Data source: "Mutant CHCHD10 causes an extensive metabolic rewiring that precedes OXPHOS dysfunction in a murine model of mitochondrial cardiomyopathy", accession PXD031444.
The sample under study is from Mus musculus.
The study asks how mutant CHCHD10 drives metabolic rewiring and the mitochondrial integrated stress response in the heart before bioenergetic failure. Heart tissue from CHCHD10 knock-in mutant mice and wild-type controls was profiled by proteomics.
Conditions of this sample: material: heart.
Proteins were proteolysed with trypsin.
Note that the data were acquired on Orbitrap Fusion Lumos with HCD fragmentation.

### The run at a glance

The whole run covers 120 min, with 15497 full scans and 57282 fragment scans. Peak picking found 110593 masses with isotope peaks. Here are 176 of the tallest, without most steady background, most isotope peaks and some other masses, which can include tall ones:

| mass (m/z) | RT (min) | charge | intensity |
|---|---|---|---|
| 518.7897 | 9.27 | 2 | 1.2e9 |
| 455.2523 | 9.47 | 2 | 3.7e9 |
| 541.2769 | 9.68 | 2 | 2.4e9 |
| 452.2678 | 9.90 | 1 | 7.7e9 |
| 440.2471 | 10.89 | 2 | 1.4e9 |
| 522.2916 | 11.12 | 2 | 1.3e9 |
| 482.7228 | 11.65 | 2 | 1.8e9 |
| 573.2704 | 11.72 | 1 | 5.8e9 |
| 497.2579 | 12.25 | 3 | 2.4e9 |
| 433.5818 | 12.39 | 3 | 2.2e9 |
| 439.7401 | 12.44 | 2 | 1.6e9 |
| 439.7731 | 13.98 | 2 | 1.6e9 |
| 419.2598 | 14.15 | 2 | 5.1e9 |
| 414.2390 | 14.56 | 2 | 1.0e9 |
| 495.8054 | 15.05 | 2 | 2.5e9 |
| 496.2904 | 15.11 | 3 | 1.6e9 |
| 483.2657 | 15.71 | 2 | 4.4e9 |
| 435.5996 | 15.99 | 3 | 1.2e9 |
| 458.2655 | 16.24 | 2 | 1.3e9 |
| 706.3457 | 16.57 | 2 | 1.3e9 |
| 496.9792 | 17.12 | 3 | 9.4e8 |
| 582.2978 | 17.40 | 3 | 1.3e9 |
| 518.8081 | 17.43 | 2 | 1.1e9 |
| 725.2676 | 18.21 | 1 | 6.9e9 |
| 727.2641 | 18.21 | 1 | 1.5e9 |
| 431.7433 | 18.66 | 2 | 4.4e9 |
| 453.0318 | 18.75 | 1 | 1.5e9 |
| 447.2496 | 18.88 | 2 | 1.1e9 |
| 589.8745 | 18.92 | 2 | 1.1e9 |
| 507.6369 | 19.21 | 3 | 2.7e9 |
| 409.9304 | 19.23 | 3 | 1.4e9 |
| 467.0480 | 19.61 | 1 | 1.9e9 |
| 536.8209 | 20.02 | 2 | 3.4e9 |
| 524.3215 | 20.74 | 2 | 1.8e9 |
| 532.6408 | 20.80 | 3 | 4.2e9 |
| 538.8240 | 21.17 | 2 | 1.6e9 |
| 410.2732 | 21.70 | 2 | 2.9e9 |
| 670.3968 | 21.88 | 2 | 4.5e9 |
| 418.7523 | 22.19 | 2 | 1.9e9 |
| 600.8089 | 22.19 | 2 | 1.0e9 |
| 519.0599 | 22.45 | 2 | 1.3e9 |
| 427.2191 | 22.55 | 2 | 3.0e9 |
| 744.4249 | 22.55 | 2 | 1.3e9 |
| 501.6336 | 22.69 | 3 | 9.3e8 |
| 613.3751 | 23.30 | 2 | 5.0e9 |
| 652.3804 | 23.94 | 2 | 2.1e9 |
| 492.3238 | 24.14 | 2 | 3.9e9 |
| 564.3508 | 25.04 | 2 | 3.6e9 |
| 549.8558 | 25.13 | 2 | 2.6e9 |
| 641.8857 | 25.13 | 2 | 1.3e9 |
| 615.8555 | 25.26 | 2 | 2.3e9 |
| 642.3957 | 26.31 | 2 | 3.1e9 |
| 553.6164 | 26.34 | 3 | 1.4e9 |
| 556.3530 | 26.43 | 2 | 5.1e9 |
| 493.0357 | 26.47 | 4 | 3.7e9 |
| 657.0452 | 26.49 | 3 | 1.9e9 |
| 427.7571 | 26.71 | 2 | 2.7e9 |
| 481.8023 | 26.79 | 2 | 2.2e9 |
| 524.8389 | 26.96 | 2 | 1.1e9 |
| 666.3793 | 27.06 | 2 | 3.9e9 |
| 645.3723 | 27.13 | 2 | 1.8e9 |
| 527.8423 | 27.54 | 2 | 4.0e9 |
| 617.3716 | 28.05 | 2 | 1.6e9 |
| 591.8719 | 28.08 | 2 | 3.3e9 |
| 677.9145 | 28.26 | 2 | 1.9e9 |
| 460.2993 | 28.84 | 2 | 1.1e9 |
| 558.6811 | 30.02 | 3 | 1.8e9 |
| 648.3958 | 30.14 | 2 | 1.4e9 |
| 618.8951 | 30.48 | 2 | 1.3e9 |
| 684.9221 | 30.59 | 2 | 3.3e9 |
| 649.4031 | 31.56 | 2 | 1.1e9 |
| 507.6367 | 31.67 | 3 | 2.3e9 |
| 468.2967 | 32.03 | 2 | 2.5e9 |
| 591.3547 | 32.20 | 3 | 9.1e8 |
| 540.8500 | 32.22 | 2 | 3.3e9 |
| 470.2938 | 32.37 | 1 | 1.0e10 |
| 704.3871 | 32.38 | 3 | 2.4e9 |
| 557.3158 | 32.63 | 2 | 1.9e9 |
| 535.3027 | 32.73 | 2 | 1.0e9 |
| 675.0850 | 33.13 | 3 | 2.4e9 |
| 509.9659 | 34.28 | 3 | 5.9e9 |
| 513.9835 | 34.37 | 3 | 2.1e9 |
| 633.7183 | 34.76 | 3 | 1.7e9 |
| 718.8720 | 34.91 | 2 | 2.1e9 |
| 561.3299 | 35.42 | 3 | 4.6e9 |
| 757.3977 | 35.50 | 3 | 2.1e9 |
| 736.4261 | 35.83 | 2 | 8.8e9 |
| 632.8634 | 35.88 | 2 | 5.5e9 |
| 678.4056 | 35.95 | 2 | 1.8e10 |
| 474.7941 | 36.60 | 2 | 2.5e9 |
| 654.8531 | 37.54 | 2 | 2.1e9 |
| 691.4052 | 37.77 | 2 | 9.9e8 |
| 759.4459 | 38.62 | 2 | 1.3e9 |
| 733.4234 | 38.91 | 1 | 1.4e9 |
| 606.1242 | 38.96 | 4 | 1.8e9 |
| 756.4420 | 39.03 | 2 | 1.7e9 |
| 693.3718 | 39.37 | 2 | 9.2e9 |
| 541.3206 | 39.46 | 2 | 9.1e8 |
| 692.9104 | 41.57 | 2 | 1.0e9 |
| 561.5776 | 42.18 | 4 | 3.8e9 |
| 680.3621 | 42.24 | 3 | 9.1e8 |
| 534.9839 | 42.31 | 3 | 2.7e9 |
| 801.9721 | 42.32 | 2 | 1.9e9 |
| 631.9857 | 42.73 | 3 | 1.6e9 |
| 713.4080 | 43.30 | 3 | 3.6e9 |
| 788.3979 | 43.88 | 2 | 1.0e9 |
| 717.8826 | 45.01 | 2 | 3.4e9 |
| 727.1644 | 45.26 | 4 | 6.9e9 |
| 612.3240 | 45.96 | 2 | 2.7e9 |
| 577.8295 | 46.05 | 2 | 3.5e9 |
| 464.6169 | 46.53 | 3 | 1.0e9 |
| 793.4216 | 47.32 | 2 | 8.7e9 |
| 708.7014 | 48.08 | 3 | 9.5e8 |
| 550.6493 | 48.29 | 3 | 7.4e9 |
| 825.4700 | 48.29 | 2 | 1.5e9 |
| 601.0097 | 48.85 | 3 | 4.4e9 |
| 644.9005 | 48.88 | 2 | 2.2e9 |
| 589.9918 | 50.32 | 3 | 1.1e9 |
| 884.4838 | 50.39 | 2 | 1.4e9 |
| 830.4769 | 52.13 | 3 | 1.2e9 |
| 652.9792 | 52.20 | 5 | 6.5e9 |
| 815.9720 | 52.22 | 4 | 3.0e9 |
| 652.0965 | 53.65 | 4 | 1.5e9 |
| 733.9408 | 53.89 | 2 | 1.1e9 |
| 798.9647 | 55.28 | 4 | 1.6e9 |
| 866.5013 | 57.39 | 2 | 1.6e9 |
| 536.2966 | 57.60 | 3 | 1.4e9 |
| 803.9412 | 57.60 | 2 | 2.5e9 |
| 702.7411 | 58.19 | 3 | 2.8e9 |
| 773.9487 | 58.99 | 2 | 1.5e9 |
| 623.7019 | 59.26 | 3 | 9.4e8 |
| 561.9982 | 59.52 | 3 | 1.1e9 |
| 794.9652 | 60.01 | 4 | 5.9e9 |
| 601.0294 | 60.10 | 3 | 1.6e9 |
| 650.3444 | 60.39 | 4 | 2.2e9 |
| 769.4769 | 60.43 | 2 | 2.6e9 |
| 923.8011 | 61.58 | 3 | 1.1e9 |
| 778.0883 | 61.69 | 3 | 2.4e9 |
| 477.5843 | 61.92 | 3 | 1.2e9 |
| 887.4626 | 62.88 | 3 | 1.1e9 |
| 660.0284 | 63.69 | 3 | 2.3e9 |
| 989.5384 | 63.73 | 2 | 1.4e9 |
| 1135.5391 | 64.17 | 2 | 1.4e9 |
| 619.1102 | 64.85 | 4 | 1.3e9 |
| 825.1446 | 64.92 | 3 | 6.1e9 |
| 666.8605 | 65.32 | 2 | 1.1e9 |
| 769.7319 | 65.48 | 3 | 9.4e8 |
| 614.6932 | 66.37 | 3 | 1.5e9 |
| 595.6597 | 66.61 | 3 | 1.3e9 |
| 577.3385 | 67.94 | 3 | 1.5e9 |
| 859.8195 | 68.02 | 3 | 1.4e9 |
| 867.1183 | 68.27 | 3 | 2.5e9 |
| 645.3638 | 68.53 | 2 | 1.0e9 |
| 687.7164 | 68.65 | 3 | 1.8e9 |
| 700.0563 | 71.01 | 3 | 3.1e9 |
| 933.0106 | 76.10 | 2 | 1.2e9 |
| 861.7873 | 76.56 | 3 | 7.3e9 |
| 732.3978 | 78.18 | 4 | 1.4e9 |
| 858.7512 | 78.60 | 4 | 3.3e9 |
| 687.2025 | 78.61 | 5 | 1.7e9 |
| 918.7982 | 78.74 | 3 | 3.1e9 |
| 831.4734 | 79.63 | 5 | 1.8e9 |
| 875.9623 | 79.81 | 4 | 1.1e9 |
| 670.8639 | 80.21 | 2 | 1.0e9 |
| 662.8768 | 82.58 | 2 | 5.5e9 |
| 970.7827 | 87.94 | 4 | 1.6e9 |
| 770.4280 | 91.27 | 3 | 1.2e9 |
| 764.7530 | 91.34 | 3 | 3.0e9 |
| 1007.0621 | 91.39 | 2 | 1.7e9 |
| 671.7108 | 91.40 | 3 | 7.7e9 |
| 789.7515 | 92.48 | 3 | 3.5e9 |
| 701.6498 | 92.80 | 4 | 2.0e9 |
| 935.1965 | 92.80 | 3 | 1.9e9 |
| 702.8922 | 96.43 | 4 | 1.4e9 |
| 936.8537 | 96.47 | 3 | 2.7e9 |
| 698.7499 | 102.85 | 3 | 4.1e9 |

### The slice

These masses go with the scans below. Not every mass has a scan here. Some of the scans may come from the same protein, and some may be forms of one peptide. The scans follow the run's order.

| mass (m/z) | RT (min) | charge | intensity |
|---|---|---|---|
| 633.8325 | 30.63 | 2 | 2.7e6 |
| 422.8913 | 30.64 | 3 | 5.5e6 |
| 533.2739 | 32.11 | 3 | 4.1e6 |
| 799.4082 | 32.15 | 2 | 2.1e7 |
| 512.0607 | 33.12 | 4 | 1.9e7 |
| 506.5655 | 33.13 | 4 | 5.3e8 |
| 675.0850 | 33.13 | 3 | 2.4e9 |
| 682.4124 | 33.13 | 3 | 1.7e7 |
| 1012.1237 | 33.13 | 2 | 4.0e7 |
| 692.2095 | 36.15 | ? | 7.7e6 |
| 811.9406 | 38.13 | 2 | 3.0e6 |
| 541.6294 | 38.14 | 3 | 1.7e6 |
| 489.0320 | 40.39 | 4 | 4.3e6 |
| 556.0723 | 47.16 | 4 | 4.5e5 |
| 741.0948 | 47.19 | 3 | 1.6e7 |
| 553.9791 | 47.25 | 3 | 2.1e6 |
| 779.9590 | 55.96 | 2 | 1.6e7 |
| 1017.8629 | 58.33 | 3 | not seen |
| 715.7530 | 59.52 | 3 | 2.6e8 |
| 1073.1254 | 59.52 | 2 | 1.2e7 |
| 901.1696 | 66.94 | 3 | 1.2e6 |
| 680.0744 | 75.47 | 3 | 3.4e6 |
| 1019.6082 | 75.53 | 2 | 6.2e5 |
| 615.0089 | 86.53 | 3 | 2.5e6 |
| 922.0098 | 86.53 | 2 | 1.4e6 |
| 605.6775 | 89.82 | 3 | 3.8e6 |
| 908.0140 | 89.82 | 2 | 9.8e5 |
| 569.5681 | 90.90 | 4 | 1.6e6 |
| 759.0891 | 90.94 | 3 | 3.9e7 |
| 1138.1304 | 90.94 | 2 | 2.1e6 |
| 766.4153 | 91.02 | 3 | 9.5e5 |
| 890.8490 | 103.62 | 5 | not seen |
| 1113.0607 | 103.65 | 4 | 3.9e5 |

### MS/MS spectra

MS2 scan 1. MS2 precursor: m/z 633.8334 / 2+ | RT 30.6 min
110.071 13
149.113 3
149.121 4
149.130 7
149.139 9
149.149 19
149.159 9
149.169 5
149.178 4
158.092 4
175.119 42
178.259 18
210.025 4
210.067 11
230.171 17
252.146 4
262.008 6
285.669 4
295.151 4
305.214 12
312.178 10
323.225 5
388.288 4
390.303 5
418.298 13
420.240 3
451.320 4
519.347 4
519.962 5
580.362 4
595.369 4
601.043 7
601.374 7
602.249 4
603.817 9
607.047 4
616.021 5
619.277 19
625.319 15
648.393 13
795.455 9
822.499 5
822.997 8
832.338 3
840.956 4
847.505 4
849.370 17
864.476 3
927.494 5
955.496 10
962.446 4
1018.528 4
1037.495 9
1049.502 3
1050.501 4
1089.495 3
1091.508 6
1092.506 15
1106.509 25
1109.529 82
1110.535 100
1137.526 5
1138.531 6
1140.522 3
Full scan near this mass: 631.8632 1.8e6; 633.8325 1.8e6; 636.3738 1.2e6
Ion assignments:
175.119,y1
312.178,y2
619.277,y4
849.370,y6
418.298,b1
519.347,b2
648.393,b3
795.455,b4
955.496,b5
158.092,y1-NH3
295.151,y2-NH3
602.249,y4-NH3
832.338,y6-NH3
390.303,a1
927.494,a5
625.319,prec-NH3^2
110.071,imm(H)
305.214,cleaved tag
Peptide matches: {"[+304.2071]-ITEFC[+57.0215]HR": "almost certain"}

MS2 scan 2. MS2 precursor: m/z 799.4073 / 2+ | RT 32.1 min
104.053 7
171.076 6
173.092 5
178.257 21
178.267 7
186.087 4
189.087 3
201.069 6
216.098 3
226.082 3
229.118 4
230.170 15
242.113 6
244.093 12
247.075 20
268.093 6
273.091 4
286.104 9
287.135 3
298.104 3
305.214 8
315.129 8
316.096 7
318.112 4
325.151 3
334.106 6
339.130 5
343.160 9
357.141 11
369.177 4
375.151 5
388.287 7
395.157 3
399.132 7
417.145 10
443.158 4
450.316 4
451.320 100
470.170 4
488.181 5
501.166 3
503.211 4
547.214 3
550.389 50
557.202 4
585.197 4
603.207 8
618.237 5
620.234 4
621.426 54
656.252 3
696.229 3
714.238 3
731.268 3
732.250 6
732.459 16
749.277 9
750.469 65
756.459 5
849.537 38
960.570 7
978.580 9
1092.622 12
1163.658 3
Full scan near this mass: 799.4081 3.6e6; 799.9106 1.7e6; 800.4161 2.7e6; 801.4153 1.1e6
Ion assignments:
451.320,y1
550.389,y2
621.426,y3
750.469,y4
849.537,y5
978.580,y6
1092.622,y7
1163.658,y8
247.075,b2
334.106,b3
620.234,b6
749.277,b7
732.459,y4-H2O
960.570,y6-H2O
316.096,b3-H2O
417.145,b4-H2O
488.181,b5-H2O
603.207,b6-NH3
731.268,b7-H2O
732.250,b7-NH3
171.076,internal ST-H2O
173.092,internal TA
186.087,internal AN
189.087,internal ST
216.098,internal NE-CO
226.082,internal NE-H2O
229.118,internal EV
244.093,internal NE
287.135,internal TAN
315.129,internal ANE
325.151,internal NEV-H2O
343.160,internal NEV
375.151,internal DSTA
104.053,imm(M)
305.214,cleaved tag
Peptide matches: {"MDSTANEVEAVK[+304.2071]": "almost certain"}

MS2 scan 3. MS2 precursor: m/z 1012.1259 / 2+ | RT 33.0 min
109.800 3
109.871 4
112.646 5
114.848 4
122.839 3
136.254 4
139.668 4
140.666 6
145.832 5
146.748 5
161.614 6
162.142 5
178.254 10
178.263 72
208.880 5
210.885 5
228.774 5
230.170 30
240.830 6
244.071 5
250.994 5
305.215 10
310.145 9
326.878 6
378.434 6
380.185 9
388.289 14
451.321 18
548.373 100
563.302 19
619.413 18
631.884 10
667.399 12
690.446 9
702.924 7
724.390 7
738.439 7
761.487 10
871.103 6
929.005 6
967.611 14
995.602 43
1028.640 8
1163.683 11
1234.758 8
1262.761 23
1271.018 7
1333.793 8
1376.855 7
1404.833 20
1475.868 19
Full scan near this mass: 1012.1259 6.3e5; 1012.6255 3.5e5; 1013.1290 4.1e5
Ion assignments:
451.321,y1
548.373,y2
619.413,y3
690.446,y4
761.487,y5
1028.640,y8
563.302,b2
995.602,b3
1163.683,b5
1262.761,b6
631.884,b6^2
1333.793,b7
667.399,b7^2
1404.833,b8
702.924,b8^2
1475.868,b9
738.439,b9^2
967.611,a3
1234.758,a6
305.215,cleaved tag
Peptide matches: {"[+304.2071]-EEK[+304.2071]PAVAAAPK[+304.2071]": "almost certain"}

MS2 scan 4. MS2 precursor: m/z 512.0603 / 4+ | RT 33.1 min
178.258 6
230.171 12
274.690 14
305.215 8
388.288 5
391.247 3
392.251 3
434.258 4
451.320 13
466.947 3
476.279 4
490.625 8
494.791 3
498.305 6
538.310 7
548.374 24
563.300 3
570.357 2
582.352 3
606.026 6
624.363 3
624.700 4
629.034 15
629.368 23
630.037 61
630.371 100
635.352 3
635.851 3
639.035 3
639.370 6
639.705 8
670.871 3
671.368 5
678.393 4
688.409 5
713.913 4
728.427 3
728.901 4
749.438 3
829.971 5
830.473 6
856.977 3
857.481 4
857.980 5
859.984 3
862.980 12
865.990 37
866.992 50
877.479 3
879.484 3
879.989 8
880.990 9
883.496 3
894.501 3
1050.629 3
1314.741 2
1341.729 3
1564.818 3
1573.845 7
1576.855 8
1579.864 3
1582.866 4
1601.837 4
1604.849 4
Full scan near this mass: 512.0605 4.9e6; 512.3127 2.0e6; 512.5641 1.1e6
Ion assignments: no assignments
Peptide matches: none found

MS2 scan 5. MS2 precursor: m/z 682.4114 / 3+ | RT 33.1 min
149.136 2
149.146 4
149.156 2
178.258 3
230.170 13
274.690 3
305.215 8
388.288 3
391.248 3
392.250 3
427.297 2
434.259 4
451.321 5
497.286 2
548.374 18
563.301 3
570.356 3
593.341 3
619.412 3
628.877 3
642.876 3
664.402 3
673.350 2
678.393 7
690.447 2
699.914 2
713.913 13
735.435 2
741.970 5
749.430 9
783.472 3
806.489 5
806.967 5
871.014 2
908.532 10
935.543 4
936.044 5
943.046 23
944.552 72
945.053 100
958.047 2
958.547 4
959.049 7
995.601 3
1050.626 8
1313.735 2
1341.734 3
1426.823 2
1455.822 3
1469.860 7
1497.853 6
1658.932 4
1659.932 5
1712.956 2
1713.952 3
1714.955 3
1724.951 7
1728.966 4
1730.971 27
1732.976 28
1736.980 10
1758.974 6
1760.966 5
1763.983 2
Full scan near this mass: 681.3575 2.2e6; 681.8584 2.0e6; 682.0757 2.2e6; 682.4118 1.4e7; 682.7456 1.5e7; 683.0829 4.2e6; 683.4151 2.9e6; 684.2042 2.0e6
Ion assignments: no assignments
Peptide matches: unknown

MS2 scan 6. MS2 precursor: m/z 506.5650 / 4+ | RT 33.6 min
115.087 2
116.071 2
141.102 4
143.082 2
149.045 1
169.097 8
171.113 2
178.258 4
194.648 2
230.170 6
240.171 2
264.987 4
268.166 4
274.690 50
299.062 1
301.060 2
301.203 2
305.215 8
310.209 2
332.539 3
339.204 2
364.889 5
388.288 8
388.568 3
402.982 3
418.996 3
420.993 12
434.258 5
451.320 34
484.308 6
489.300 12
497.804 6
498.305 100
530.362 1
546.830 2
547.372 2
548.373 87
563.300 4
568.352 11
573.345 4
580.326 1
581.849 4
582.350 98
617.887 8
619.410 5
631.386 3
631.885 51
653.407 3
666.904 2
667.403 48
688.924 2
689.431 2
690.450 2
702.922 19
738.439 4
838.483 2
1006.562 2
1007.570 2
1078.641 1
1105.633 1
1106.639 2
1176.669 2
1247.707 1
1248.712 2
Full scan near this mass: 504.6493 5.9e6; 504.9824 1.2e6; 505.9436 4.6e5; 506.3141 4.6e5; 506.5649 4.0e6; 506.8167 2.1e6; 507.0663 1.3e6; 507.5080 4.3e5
Same neutral mass as scan 3, at another charge. Shared peaks include that scan's b6^2, b7^2, b8^2, b9^2, y1, y2, y3 and y4.
Ion assignments:
451.320,y1
548.373,y2
274.690,y2^2
619.410,y3
310.209,y3^2
690.450,y4
434.258,b1
563.300,b2
498.305,b3^2
546.830,b4^2
582.350,b5^2
631.885,b6^2
667.403,b7^2
702.922,b8^2
738.439,b9^2
530.362,y2-H2O
489.300,b3-H2O^2
573.345,b5-H2O^2
115.087,internal AA-CO
141.102,internal PA-CO
143.082,internal AA
169.097,internal PA
171.113,internal AV
268.166,internal PAV
339.204,internal PAVA
305.215,cleaved tag
Peptide matches: {"[+304.2071]-EEK[+304.2071]PAVAAAPK[+304.2071]": "almost certain"}

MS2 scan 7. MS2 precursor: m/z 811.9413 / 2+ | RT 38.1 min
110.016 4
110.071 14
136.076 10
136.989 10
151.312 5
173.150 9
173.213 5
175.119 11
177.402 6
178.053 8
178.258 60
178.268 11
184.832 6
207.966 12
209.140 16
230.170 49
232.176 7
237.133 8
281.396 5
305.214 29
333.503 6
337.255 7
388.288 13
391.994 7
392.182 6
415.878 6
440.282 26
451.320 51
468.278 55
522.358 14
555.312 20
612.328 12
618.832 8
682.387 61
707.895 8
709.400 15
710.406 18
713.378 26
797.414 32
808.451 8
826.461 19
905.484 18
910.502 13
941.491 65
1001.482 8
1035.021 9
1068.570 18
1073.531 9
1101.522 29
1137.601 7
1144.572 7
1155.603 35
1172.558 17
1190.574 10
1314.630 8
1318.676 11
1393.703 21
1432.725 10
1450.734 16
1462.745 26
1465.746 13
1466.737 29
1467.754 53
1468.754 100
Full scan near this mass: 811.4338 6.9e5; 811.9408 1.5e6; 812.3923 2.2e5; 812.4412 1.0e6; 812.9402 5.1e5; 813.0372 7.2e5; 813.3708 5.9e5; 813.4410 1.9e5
Ion assignments:
451.320,y1
522.358,y2
682.387,y3
797.414,y4
910.502,y5
1068.570,y7
1155.603,y8
468.278,b1
555.312,b2
612.328,b3
713.378,b4
826.461,b5
941.491,b6
1101.522,b7
1172.558,b8
1137.601,y8-H2O
808.451,b5-H2O
440.282,a1
1073.531,a7
1144.572,a8
136.076,imm(Y)
305.214,cleaved tag
Peptide matches: {"[+304.2071]-YSGTLDC[+57.0215]AK[+304.2071]": "almost certain"}

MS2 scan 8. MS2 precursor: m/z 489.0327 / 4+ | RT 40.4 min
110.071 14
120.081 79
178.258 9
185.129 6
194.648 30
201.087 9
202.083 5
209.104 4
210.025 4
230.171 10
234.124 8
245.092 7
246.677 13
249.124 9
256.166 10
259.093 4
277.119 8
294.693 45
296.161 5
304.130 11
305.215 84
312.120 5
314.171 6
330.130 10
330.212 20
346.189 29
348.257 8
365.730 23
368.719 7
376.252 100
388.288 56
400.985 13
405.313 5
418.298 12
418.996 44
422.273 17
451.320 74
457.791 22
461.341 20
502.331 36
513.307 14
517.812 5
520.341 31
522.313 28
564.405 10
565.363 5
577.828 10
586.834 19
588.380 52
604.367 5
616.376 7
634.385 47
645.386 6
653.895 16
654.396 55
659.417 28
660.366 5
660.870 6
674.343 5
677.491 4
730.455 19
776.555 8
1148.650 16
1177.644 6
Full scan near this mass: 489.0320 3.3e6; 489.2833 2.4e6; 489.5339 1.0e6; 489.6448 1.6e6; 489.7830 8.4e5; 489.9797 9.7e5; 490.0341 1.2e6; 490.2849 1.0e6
Ion assignments:
451.320,y1
588.380,y2
294.693,y2^2
659.417,y3
330.212,y3^2
730.455,y4
365.730,y4^2
422.273,y5^2
457.791,y6^2
522.313,y7^2
586.834,y8^2
660.366,y9^2
520.341,b2
634.385,b3
513.307,y7-H2O^2
577.828,y8-H2O^2
502.331,b2-H2O
616.376,b3-H2O
405.313,a1
185.129,internal AL
201.087,internal EA
202.083,internal SN
209.104,internal AH
249.124,internal FE-CO
256.166,internal ALA
259.093,internal EE
277.119,internal FE
296.161,internal EAL-H2O
312.120,internal EEA-H2O
314.171,internal EAL
330.130,internal EEA
110.071,imm(H)
120.081,imm(F)
305.215,cleaved tag
660.870,y9^2+i
Peptide matches: {"K[+304.2071]SNFEEALAAHK[+304.2071]": "almost certain"}

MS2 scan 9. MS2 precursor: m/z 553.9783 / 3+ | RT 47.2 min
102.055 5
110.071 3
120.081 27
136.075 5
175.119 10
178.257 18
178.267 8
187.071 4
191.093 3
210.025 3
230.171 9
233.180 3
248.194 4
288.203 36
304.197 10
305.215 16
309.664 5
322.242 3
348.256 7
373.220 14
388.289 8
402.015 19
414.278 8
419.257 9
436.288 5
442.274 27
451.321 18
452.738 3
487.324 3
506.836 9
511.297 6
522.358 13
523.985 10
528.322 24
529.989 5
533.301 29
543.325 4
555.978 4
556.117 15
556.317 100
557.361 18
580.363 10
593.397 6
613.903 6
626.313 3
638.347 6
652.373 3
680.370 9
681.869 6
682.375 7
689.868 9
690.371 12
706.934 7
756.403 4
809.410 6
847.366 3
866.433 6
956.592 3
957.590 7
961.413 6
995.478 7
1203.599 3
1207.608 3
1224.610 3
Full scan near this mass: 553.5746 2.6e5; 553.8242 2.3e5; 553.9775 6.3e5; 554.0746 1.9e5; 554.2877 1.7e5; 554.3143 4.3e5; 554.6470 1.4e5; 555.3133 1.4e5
Ion assignments:
451.321,y1
419.257,b1
533.301,b2
680.370,b3
809.410,b4
866.433,b5
995.478,b6
652.373,a3
102.055,imm(E)
120.081,imm(F)
305.215,cleaved tag
Peptide matches: {"[+304.2071]-NNFEGEITK[+304.2071]": "almost certain"}

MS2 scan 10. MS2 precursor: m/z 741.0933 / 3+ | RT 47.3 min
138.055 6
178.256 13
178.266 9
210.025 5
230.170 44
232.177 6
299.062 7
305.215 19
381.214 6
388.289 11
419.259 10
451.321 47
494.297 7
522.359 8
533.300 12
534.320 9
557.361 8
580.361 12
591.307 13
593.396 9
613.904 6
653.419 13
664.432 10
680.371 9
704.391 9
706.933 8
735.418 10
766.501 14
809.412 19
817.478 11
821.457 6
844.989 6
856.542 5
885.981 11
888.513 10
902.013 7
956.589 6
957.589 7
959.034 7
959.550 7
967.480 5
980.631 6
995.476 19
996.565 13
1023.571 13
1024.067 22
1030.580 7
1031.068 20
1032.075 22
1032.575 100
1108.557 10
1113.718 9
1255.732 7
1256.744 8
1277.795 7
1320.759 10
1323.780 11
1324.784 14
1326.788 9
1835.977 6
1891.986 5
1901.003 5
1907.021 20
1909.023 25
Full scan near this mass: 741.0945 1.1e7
Relative to scan 9, this peptide measures about 561.34 Da heavier. Recurring here: scan 9's b1, b2, b3, b4, b6 and y1.
Ion assignments:
451.321,y1
580.361,y2
1113.718,y4
557.361,y4^2
613.904,y5^2
706.933,y7^2
844.989,y9^2
902.013,y10^2
419.259,b1
533.300,b2
680.371,b3
809.412,b4
995.476,b6
1108.557,b7
821.457,b9^2
885.981,b10^2
967.480,a6
735.418,prec-NH3^3
305.215,cleaved tag
Peptide matches: {"[+304.2071]-NNFEGEITK[+304.2071]EK[+304.2071]": "almost certain"}

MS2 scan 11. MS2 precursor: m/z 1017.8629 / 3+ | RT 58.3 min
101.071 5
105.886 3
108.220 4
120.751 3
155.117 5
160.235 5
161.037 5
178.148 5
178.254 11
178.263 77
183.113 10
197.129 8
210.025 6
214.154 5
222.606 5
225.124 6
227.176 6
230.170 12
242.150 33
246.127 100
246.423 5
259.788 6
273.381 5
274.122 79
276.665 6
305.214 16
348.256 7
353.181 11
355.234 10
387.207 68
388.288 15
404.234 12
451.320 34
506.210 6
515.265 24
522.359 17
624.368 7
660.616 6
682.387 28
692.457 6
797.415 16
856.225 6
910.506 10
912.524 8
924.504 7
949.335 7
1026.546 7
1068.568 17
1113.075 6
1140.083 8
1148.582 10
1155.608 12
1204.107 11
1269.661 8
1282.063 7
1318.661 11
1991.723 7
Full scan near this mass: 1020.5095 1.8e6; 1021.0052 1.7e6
Compared with scan 7, the neutral mass is about 1428.70 Da heavier. Recurring here: that scan's y1, y2, y3, y4, y5, y7 and y8.
Ion assignments:
451.320,y1
522.359,y2
682.387,y3
797.415,y4
910.506,y5
1068.568,y7
1155.608,y8
1318.661,y9
1113.075,y15^2
1148.582,y16^2
274.122,b2
387.207,b3
515.265,b4
924.504,y11-NH3^2
1140.083,y16-NH3^2
1204.107,y17-NH3^2
246.127,a2
214.154,internal LQ-CO
227.176,internal LL
242.150,internal LQ
355.234,internal LLQ
101.071,imm(Q)
305.214,cleaved tag
Peptide matches: {"C[+57.0215]LLQIQASSGENK[+304.2071]YSGTLDC[+57.0215]AK[+304.2071]": "almost certain"}

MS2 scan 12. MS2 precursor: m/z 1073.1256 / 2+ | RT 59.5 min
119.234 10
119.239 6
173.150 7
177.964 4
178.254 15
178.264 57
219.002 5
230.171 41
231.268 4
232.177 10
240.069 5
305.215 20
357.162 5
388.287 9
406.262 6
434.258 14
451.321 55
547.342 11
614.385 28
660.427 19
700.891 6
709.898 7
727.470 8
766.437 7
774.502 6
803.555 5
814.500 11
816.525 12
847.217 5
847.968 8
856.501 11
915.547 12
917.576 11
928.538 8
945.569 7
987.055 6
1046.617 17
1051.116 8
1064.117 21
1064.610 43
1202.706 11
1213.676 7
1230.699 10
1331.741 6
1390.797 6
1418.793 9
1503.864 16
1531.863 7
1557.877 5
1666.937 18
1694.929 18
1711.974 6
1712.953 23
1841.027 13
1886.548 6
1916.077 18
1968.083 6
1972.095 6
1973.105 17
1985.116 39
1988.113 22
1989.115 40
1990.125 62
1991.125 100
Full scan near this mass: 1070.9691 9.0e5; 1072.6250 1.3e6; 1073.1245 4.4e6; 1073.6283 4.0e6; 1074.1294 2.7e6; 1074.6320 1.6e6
Ion assignments:
451.321,y1
614.385,y2
727.470,y3
814.500,y4
915.547,y5
856.501,y12^2
434.258,b1
547.342,b2
660.427,b3
816.525,b4
945.569,b5
1230.699,b8
1331.741,b9
1418.793,b10
709.898,b10^2
1531.863,b11
766.437,b11^2
1694.929,b12
847.968,b12^2
928.538,b5-NH3
1213.676,b8-NH3
700.891,b10-H2O^2
406.262,a1
917.576,a5
1202.706,a8
1503.864,a11
1666.937,a12
1064.117,prec-H2O^2
1064.610,prec-NH3^2
305.215,cleaved tag
Peptide matches: {"[+304.2071]-ELIREEGVTSLYK[+304.2071]": "almost certain"}

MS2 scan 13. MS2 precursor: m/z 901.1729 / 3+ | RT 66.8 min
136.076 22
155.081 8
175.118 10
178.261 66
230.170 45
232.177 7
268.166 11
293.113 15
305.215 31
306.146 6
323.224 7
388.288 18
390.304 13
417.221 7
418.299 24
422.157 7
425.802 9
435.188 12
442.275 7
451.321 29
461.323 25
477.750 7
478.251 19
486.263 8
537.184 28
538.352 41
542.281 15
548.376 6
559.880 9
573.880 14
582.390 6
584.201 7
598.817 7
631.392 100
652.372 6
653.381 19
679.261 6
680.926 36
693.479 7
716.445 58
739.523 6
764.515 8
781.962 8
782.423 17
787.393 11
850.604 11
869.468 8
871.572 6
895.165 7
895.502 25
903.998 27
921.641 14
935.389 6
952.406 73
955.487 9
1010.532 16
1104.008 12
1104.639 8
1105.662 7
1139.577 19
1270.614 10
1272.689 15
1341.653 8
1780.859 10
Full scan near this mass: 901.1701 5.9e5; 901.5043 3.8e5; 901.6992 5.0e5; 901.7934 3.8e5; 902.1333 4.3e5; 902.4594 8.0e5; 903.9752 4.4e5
Ion assignments:
538.352,y2
653.381,y3
782.423,y4
895.502,y5
1010.532,y6
1139.577,y7
1270.614,y8
1341.653,y9
1780.859,y13
418.299,b1
850.604,b2
425.802,b2^2
921.641,b3
461.323,b3^2
573.880,b5^2
631.392,b6^2
680.926,b7^2
716.445,b8^2
781.962,b9^2
903.998,b11^2
390.304,a1
895.165,prec-H2O^3
305.215,cleaved tag
Peptide matches: {"[+304.2071]-IK[+304.2071]APQDVAMEDLEDK[+304.2071]S": "almost certain"}

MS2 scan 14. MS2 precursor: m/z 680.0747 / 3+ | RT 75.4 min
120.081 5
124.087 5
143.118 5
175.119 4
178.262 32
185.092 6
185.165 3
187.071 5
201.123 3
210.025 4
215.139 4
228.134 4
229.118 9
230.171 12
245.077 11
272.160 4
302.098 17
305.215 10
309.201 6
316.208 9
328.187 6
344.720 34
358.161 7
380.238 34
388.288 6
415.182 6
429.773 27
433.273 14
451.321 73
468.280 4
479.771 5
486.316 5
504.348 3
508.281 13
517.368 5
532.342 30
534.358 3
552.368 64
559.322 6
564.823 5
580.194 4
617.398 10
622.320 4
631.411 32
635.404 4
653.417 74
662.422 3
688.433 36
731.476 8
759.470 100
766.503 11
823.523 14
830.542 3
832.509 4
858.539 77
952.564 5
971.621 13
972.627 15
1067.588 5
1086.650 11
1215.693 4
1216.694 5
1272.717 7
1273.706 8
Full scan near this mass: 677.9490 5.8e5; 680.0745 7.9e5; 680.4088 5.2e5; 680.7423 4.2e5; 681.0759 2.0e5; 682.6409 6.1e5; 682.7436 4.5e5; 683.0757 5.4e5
Ion assignments:
451.321,y1
552.368,y2
653.417,y3
766.503,y4
823.523,y5
952.564,y6
1067.588,y7
433.273,b1
532.342,b2
631.411,b3
688.433,b4
759.470,b5
858.539,b6
971.621,b7
1086.650,b8
1215.693,b9
1272.717,b10
534.358,y2-H2O
635.404,y3-H2O
504.348,a2
731.476,a5
830.542,a6
187.071,internal EG
201.123,internal ID-CO
215.139,internal LT
228.134,internal VGA
229.118,internal ID
245.077,internal DE
272.160,internal GLT
302.098,internal DEG
328.187,internal VID
358.161,internal IDE
415.182,internal IDEG
305.215,cleaved tag
972.627,b7+i
1216.694,b9+i
Peptide matches: {"[+304.2071]-QVVGAVIDEGLTTK[+304.2071]": "almost certain"}

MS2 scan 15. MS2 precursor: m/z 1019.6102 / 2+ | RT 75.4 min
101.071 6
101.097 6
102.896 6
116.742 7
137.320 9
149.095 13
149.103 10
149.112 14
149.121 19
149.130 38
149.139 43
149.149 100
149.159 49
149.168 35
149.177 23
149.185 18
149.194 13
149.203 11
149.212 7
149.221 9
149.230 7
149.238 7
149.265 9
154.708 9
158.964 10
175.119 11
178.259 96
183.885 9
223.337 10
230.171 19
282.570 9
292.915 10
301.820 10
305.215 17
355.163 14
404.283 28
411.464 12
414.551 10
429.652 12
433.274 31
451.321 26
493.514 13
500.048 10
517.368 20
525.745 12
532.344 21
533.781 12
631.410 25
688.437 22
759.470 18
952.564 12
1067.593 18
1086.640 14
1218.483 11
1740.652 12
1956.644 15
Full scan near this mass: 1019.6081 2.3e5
Same neutral mass as scan 14, in a different charge state and at about the same time. Shared peaks include scan 14's b2, b3, b4, b5, b8, y1, y6 and y7.
Ion assignments:
451.321,y1
952.564,y6
1067.593,y7
433.274,b1
532.344,b2
631.410,b3
688.437,b4
759.470,b5
1086.640,b8
101.071,imm(Q)
305.215,cleaved tag
Peptide matches: {"[+304.2071]-QVVGAVIDEGLTTK[+304.2071]": "almost certain"}

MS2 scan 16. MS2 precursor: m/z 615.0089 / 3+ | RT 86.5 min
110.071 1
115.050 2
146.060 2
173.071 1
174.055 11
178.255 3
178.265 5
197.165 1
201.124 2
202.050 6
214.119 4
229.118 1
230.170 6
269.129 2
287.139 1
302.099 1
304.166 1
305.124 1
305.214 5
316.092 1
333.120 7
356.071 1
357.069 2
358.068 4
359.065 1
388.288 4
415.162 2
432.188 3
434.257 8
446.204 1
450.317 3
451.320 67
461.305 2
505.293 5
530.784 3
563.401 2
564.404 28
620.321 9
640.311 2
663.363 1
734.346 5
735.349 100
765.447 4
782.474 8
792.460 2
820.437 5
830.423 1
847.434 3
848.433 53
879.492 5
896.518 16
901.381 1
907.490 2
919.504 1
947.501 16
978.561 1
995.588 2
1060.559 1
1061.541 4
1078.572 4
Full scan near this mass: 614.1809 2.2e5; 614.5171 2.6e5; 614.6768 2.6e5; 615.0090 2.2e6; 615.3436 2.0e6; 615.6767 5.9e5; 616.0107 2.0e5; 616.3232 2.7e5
Ion assignments:
451.320,y1
564.404,y2
782.474,y3
896.518,y4
995.588,y5
434.257,b1
505.293,b2
620.321,b3
735.349,b4
848.433,b5
947.501,b6
1061.541,b7
765.447,y3-NH3
879.492,y4-NH3
978.561,y5-NH3
830.423,b5-H2O
820.437,a5
919.504,a6
201.124,internal DI-CO
214.119,internal VN
229.118,internal DI
302.099,internal ADD
305.124,internal NW[+31.9898]-CO
333.120,internal NW[+31.9898]
432.188,internal VNW[+31.9898]
446.204,internal NW[+31.9898]L
305.214,cleaved tag
Peptide matches: {"[+304.2071]-EADDIVNW[+31.9898]LK[+304.2071]": "highly likely"}

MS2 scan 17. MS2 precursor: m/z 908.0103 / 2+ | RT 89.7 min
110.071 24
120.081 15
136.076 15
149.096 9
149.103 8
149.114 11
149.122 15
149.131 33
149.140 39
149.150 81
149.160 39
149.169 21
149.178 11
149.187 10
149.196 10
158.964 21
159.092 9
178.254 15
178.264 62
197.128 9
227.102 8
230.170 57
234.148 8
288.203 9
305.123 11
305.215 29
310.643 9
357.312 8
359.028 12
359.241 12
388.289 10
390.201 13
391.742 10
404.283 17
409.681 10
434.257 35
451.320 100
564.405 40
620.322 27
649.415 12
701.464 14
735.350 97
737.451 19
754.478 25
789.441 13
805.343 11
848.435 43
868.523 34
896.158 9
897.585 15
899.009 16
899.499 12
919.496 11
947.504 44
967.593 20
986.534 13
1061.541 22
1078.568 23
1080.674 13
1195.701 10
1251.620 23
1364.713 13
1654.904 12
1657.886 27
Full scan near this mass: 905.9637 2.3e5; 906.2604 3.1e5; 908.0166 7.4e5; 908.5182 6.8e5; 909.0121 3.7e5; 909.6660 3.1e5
Compared with scan 16, the neutral mass is about 28.00 Da lighter. Shared peaks include scan 16's b1, b3, b4, b5, b6, b7, y1 and y2. Moved by the same mass: scan 16's y3 to 754.478, y4 to 868.523, y5 to 967.593.
Ion assignments:
451.320,y1
564.405,y2
754.478,y3
868.523,y4
967.593,y5
1080.674,y6
1195.701,y7
434.257,b1
620.322,b3
735.350,b4
848.435,b5
947.504,b6
1061.541,b7
1251.620,b8
1364.713,b9
737.451,y3-NH3
899.009,prec-H2O^2
899.499,prec-NH3^2
305.123,internal NW[+3.9949]
159.092,imm(W)
305.215,cleaved tag
Peptide matches: {"[+304.2071]-EADDIVNW[+3.9949]LK[+304.2071]": "highly likely"}

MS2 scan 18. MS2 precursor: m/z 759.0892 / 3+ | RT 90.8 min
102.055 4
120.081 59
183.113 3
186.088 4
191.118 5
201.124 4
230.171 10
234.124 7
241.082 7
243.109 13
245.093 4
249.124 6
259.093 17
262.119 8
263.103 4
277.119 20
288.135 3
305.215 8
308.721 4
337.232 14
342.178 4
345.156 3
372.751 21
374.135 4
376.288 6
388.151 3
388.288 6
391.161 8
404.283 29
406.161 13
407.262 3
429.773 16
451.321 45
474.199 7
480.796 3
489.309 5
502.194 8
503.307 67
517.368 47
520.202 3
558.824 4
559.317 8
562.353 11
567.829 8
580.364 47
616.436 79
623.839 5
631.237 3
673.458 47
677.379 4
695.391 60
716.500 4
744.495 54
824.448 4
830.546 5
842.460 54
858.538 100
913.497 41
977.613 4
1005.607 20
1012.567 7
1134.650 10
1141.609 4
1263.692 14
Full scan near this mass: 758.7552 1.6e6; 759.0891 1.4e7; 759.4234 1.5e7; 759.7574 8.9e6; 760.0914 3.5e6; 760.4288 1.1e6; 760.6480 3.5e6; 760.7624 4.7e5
Ion assignments:
451.321,y1
580.364,y2
695.391,y3
842.460,y4
913.497,y5
1012.567,y6
1141.609,y7
404.283,b1
517.368,b2
616.436,b3
673.458,b4
744.495,b5
858.538,b6
1005.607,b7
1134.650,b8
1263.692,b9
562.353,y2-H2O
677.379,y3-H2O
824.448,y4-H2O
376.288,a1
716.500,a5
830.546,a6
977.613,a7
186.088,internal AN
234.124,internal NF-CO
241.082,internal EE-H2O
243.109,internal GAN
249.124,internal FE-CO
259.093,internal EE
262.119,internal NF
263.103,internal FD
277.119,internal FE
342.178,internal VGAN
388.151,internal FEE-H2O
391.161,internal NFE
406.161,internal FEE
520.202,internal NFEE
102.055,imm(E)
120.081,imm(F)
305.215,cleaved tag
Peptide matches: {"[+304.2071]-VLVGANFEEVAFDEK[+304.2071]": "almost certain"}

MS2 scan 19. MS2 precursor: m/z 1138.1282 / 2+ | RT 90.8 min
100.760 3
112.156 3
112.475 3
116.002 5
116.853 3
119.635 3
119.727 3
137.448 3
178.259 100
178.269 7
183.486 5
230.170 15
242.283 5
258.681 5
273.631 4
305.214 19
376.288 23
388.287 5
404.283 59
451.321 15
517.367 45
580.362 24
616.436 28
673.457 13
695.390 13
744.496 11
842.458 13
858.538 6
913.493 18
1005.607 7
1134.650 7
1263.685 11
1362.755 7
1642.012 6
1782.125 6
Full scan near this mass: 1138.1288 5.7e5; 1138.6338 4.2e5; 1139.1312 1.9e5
Same neutral mass as scan 18, in a different charge state and at about the same time. The peaks in common include that scan's b7, b8, b9, y1, y2, y3, y4 and y5.
Ion assignments:
451.321,y1
580.362,y2
695.390,y3
842.458,y4
913.493,y5
404.283,b1
517.367,b2
616.436,b3
673.457,b4
744.496,b5
858.538,b6
1005.607,b7
1134.650,b8
1263.685,b9
1362.755,b10
376.288,a1
305.214,cleaved tag
Peptide matches: {"[+304.2071]-VLVGANFEEVAFDEK[+304.2071]": "almost certain"}

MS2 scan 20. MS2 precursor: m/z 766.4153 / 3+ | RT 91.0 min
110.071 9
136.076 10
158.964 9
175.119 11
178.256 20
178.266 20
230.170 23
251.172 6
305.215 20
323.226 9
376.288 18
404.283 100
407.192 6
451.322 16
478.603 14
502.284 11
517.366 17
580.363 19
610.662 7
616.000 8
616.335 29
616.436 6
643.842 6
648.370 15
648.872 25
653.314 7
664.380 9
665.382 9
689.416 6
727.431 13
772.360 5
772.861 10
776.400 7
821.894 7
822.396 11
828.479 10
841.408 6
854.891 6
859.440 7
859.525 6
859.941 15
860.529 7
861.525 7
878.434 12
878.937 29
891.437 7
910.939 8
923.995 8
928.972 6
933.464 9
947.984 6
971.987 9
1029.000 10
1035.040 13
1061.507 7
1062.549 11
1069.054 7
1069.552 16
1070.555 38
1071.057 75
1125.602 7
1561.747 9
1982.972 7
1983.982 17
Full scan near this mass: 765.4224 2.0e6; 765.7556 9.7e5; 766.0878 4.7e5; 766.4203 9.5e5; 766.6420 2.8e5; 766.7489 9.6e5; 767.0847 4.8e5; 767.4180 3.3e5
Ion assignments:
451.322,y1
580.363,y2
841.408,y12^2
404.283,b1
517.366,b2
616.436,b3
376.288,a1
305.215,cleaved tag
Peptide matches: {"[+304.2071]-VLVGANFEEVAFDEK[+304.2071] and a sodium ion in place of a proton (+21.982 Da), position not fixed by the fragments": "about even"}

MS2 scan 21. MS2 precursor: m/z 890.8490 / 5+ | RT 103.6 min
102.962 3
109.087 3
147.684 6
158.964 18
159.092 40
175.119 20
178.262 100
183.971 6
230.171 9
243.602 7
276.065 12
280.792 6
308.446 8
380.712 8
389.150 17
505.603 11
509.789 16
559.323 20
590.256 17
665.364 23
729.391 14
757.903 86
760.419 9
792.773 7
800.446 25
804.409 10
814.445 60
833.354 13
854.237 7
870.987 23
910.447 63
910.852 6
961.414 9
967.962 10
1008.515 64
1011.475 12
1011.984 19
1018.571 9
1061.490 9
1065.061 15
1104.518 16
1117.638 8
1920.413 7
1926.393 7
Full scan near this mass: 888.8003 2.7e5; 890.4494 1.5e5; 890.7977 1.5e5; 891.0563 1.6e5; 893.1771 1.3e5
Ion assignments:
175.119,y1
590.256,y5
833.354,y7
961.414,y8
804.409,y11^2
910.447,y13^2
967.962,y14^2
1011.475,y15^2
1104.518,y16^2
1018.571,b6
509.789,b6^2
1117.638,b7
559.323,b7^2
665.364,b9^2
729.391,b10^2
757.903,b11^2
814.445,b12^2
870.987,b13^2
1008.515,b15^2
1065.061,b16^2
276.065,internal C[+57.0215]D
389.150,internal LC[+57.0215]D
760.419,internal DPDK[+304.2071]
159.092,imm(W)
1011.984,y15^2+i
Peptide matches: {"[+304.2071]-IMRPTDVPDQGLLC[+57.0215]DLLWSDPDK[+304.2071]DVQGWGENDR via the M+1 peak": "almost certain"}

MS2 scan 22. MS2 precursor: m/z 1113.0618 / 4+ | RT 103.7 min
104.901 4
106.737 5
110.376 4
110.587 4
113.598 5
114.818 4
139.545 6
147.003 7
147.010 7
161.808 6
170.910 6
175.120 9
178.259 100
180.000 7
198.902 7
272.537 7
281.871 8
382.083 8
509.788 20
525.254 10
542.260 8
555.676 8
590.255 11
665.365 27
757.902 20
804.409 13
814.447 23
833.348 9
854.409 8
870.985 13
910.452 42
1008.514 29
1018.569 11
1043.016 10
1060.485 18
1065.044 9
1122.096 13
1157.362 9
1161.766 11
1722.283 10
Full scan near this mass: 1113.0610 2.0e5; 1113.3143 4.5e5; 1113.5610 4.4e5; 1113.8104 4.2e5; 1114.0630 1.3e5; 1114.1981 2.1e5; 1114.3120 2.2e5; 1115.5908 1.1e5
Ion assignments:
175.120,y1
590.255,y5
833.348,y7
1060.485,y9
804.409,y11^2
910.452,y13^2
1018.569,b6
509.788,b6^2
665.365,b9^2
757.902,b11^2
814.447,b12^2
870.985,b13^2
1008.514,b15^2
1065.044,b16^2
Peptide matches: {"[+304.2071]-IMRPTDVPDQGLLC[+57.0215]DLLWSDPDK[+304.2071]DVQGWGENDR": "highly likely"}

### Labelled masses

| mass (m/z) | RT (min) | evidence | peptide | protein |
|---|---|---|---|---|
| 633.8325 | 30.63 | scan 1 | [+304.2071]-ITEFC[+57.0215]HR | P4hb |
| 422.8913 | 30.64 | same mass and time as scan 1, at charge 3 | [+304.2071]-ITEFC[+57.0215]HR | P4hb |
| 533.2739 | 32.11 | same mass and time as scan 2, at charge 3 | MDSTANEVEAVK[+304.2071] | P4hb |
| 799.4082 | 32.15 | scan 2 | MDSTANEVEAVK[+304.2071] | P4hb |
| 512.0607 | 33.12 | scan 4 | unassigned | - |
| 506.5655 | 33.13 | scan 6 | [+304.2071]-EEK[+304.2071]PAVAAAPK[+304.2071] | Cryab |
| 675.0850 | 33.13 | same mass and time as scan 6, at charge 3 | [+304.2071]-EEK[+304.2071]PAVAAAPK[+304.2071] | Cryab |
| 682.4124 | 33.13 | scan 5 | unassigned | - |
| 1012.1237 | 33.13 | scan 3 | [+304.2071]-EEK[+304.2071]PAVAAAPK[+304.2071] | Cryab |
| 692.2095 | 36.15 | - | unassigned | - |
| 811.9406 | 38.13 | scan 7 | [+304.2071]-YSGTLDC[+57.0215]AK[+304.2071] | Slc25a20 |
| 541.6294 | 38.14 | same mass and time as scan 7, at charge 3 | [+304.2071]-YSGTLDC[+57.0215]AK[+304.2071] | Slc25a20 |
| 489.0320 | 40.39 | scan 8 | K[+304.2071]SNFEEALAAHK[+304.2071] | P4hb |
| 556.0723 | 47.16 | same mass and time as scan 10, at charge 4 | [+304.2071]-NNFEGEITK[+304.2071]EK[+304.2071] | P4hb |
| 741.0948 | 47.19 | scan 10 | [+304.2071]-NNFEGEITK[+304.2071]EK[+304.2071] | P4hb |
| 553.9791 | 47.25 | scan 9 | [+304.2071]-NNFEGEITK[+304.2071] | P4hb |
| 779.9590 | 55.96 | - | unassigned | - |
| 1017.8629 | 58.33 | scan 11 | C[+57.0215]LLQIQASSGENK[+304.2071]YSGTLDC[+57.0215]AK[+304.2071] | Slc25a20 |
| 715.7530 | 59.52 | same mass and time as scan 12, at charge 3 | [+304.2071]-ELIREEGVTSLYK[+304.2071] | Slc25a20 |
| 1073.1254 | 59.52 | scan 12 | [+304.2071]-ELIREEGVTSLYK[+304.2071] | Slc25a20 |
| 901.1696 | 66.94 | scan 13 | [+304.2071]-IK[+304.2071]APQDVAMEDLEDK[+304.2071]S | Uncharacterized protein C11orf98 homolog (Q9D937) |
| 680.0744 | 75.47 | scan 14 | [+304.2071]-QVVGAVIDEGLTTK[+304.2071] | Uncharacterized protein C11orf98 homolog (Q9D937) |
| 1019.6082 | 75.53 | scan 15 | [+304.2071]-QVVGAVIDEGLTTK[+304.2071] | Uncharacterized protein C11orf98 homolog (Q9D937) |
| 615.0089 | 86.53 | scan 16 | [+304.2071]-EADDIVNW[+31.9898]LK[+304.2071] | P4hb |
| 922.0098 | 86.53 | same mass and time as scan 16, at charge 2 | [+304.2071]-EADDIVNW[+31.9898]LK[+304.2071] | P4hb |
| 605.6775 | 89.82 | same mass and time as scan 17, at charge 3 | [+304.2071]-EADDIVNW[+3.9949]LK[+304.2071] | P4hb |
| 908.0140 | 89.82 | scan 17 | [+304.2071]-EADDIVNW[+3.9949]LK[+304.2071] | P4hb |
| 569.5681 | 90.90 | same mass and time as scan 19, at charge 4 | [+304.2071]-VLVGANFEEVAFDEK[+304.2071] | P4hb |
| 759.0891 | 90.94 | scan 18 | [+304.2071]-VLVGANFEEVAFDEK[+304.2071] | P4hb |
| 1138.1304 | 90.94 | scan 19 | [+304.2071]-VLVGANFEEVAFDEK[+304.2071] | P4hb |
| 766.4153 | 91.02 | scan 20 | [+304.2071]-VLVGANFEEVAFDEK[+304.2071], carrying a sodium ion in place of a proton (+21.982 Da) at an undetermined site (only a guess) | P4hb, if the peptide is right |
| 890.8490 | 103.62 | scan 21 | [+304.2071]-IMRPTDVPDQGLLC[+57.0215]DLLWSDPDK[+304.2071]DVQGWGENDR via the M+1 peak | Ppp1ca |
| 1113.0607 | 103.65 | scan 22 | [+304.2071]-IMRPTDVPDQGLLC[+57.0215]DLLWSDPDK[+304.2071]DVQGWGENDR | Ppp1ca |

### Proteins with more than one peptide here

- Scans 1, 2, 8, 9, 10, 16, 17, 18 and 19: 7 peptides of Protein disulfide-isomerase (P4hb, P09103). These scans cover residues 33-44, 123-132, 216-226, 341-347, 373-387 and 427-438 of its 509 residues. Scan 20 may belong here too.
- Scans 7, 11 and 12: 3 peptides of Mitochondrial carnitine/acylcarnitine carrier protein (Slc25a20, Q9Z2Z6). These scans cover residues 136-157 and 255-267 of its 301 residues.
- Scans 13, 14 and 15: 2 peptides of Uncharacterized protein C11orf98 homolog (Q9D937). These scans cover residues 35-48 and 108-123 of its 123 residues.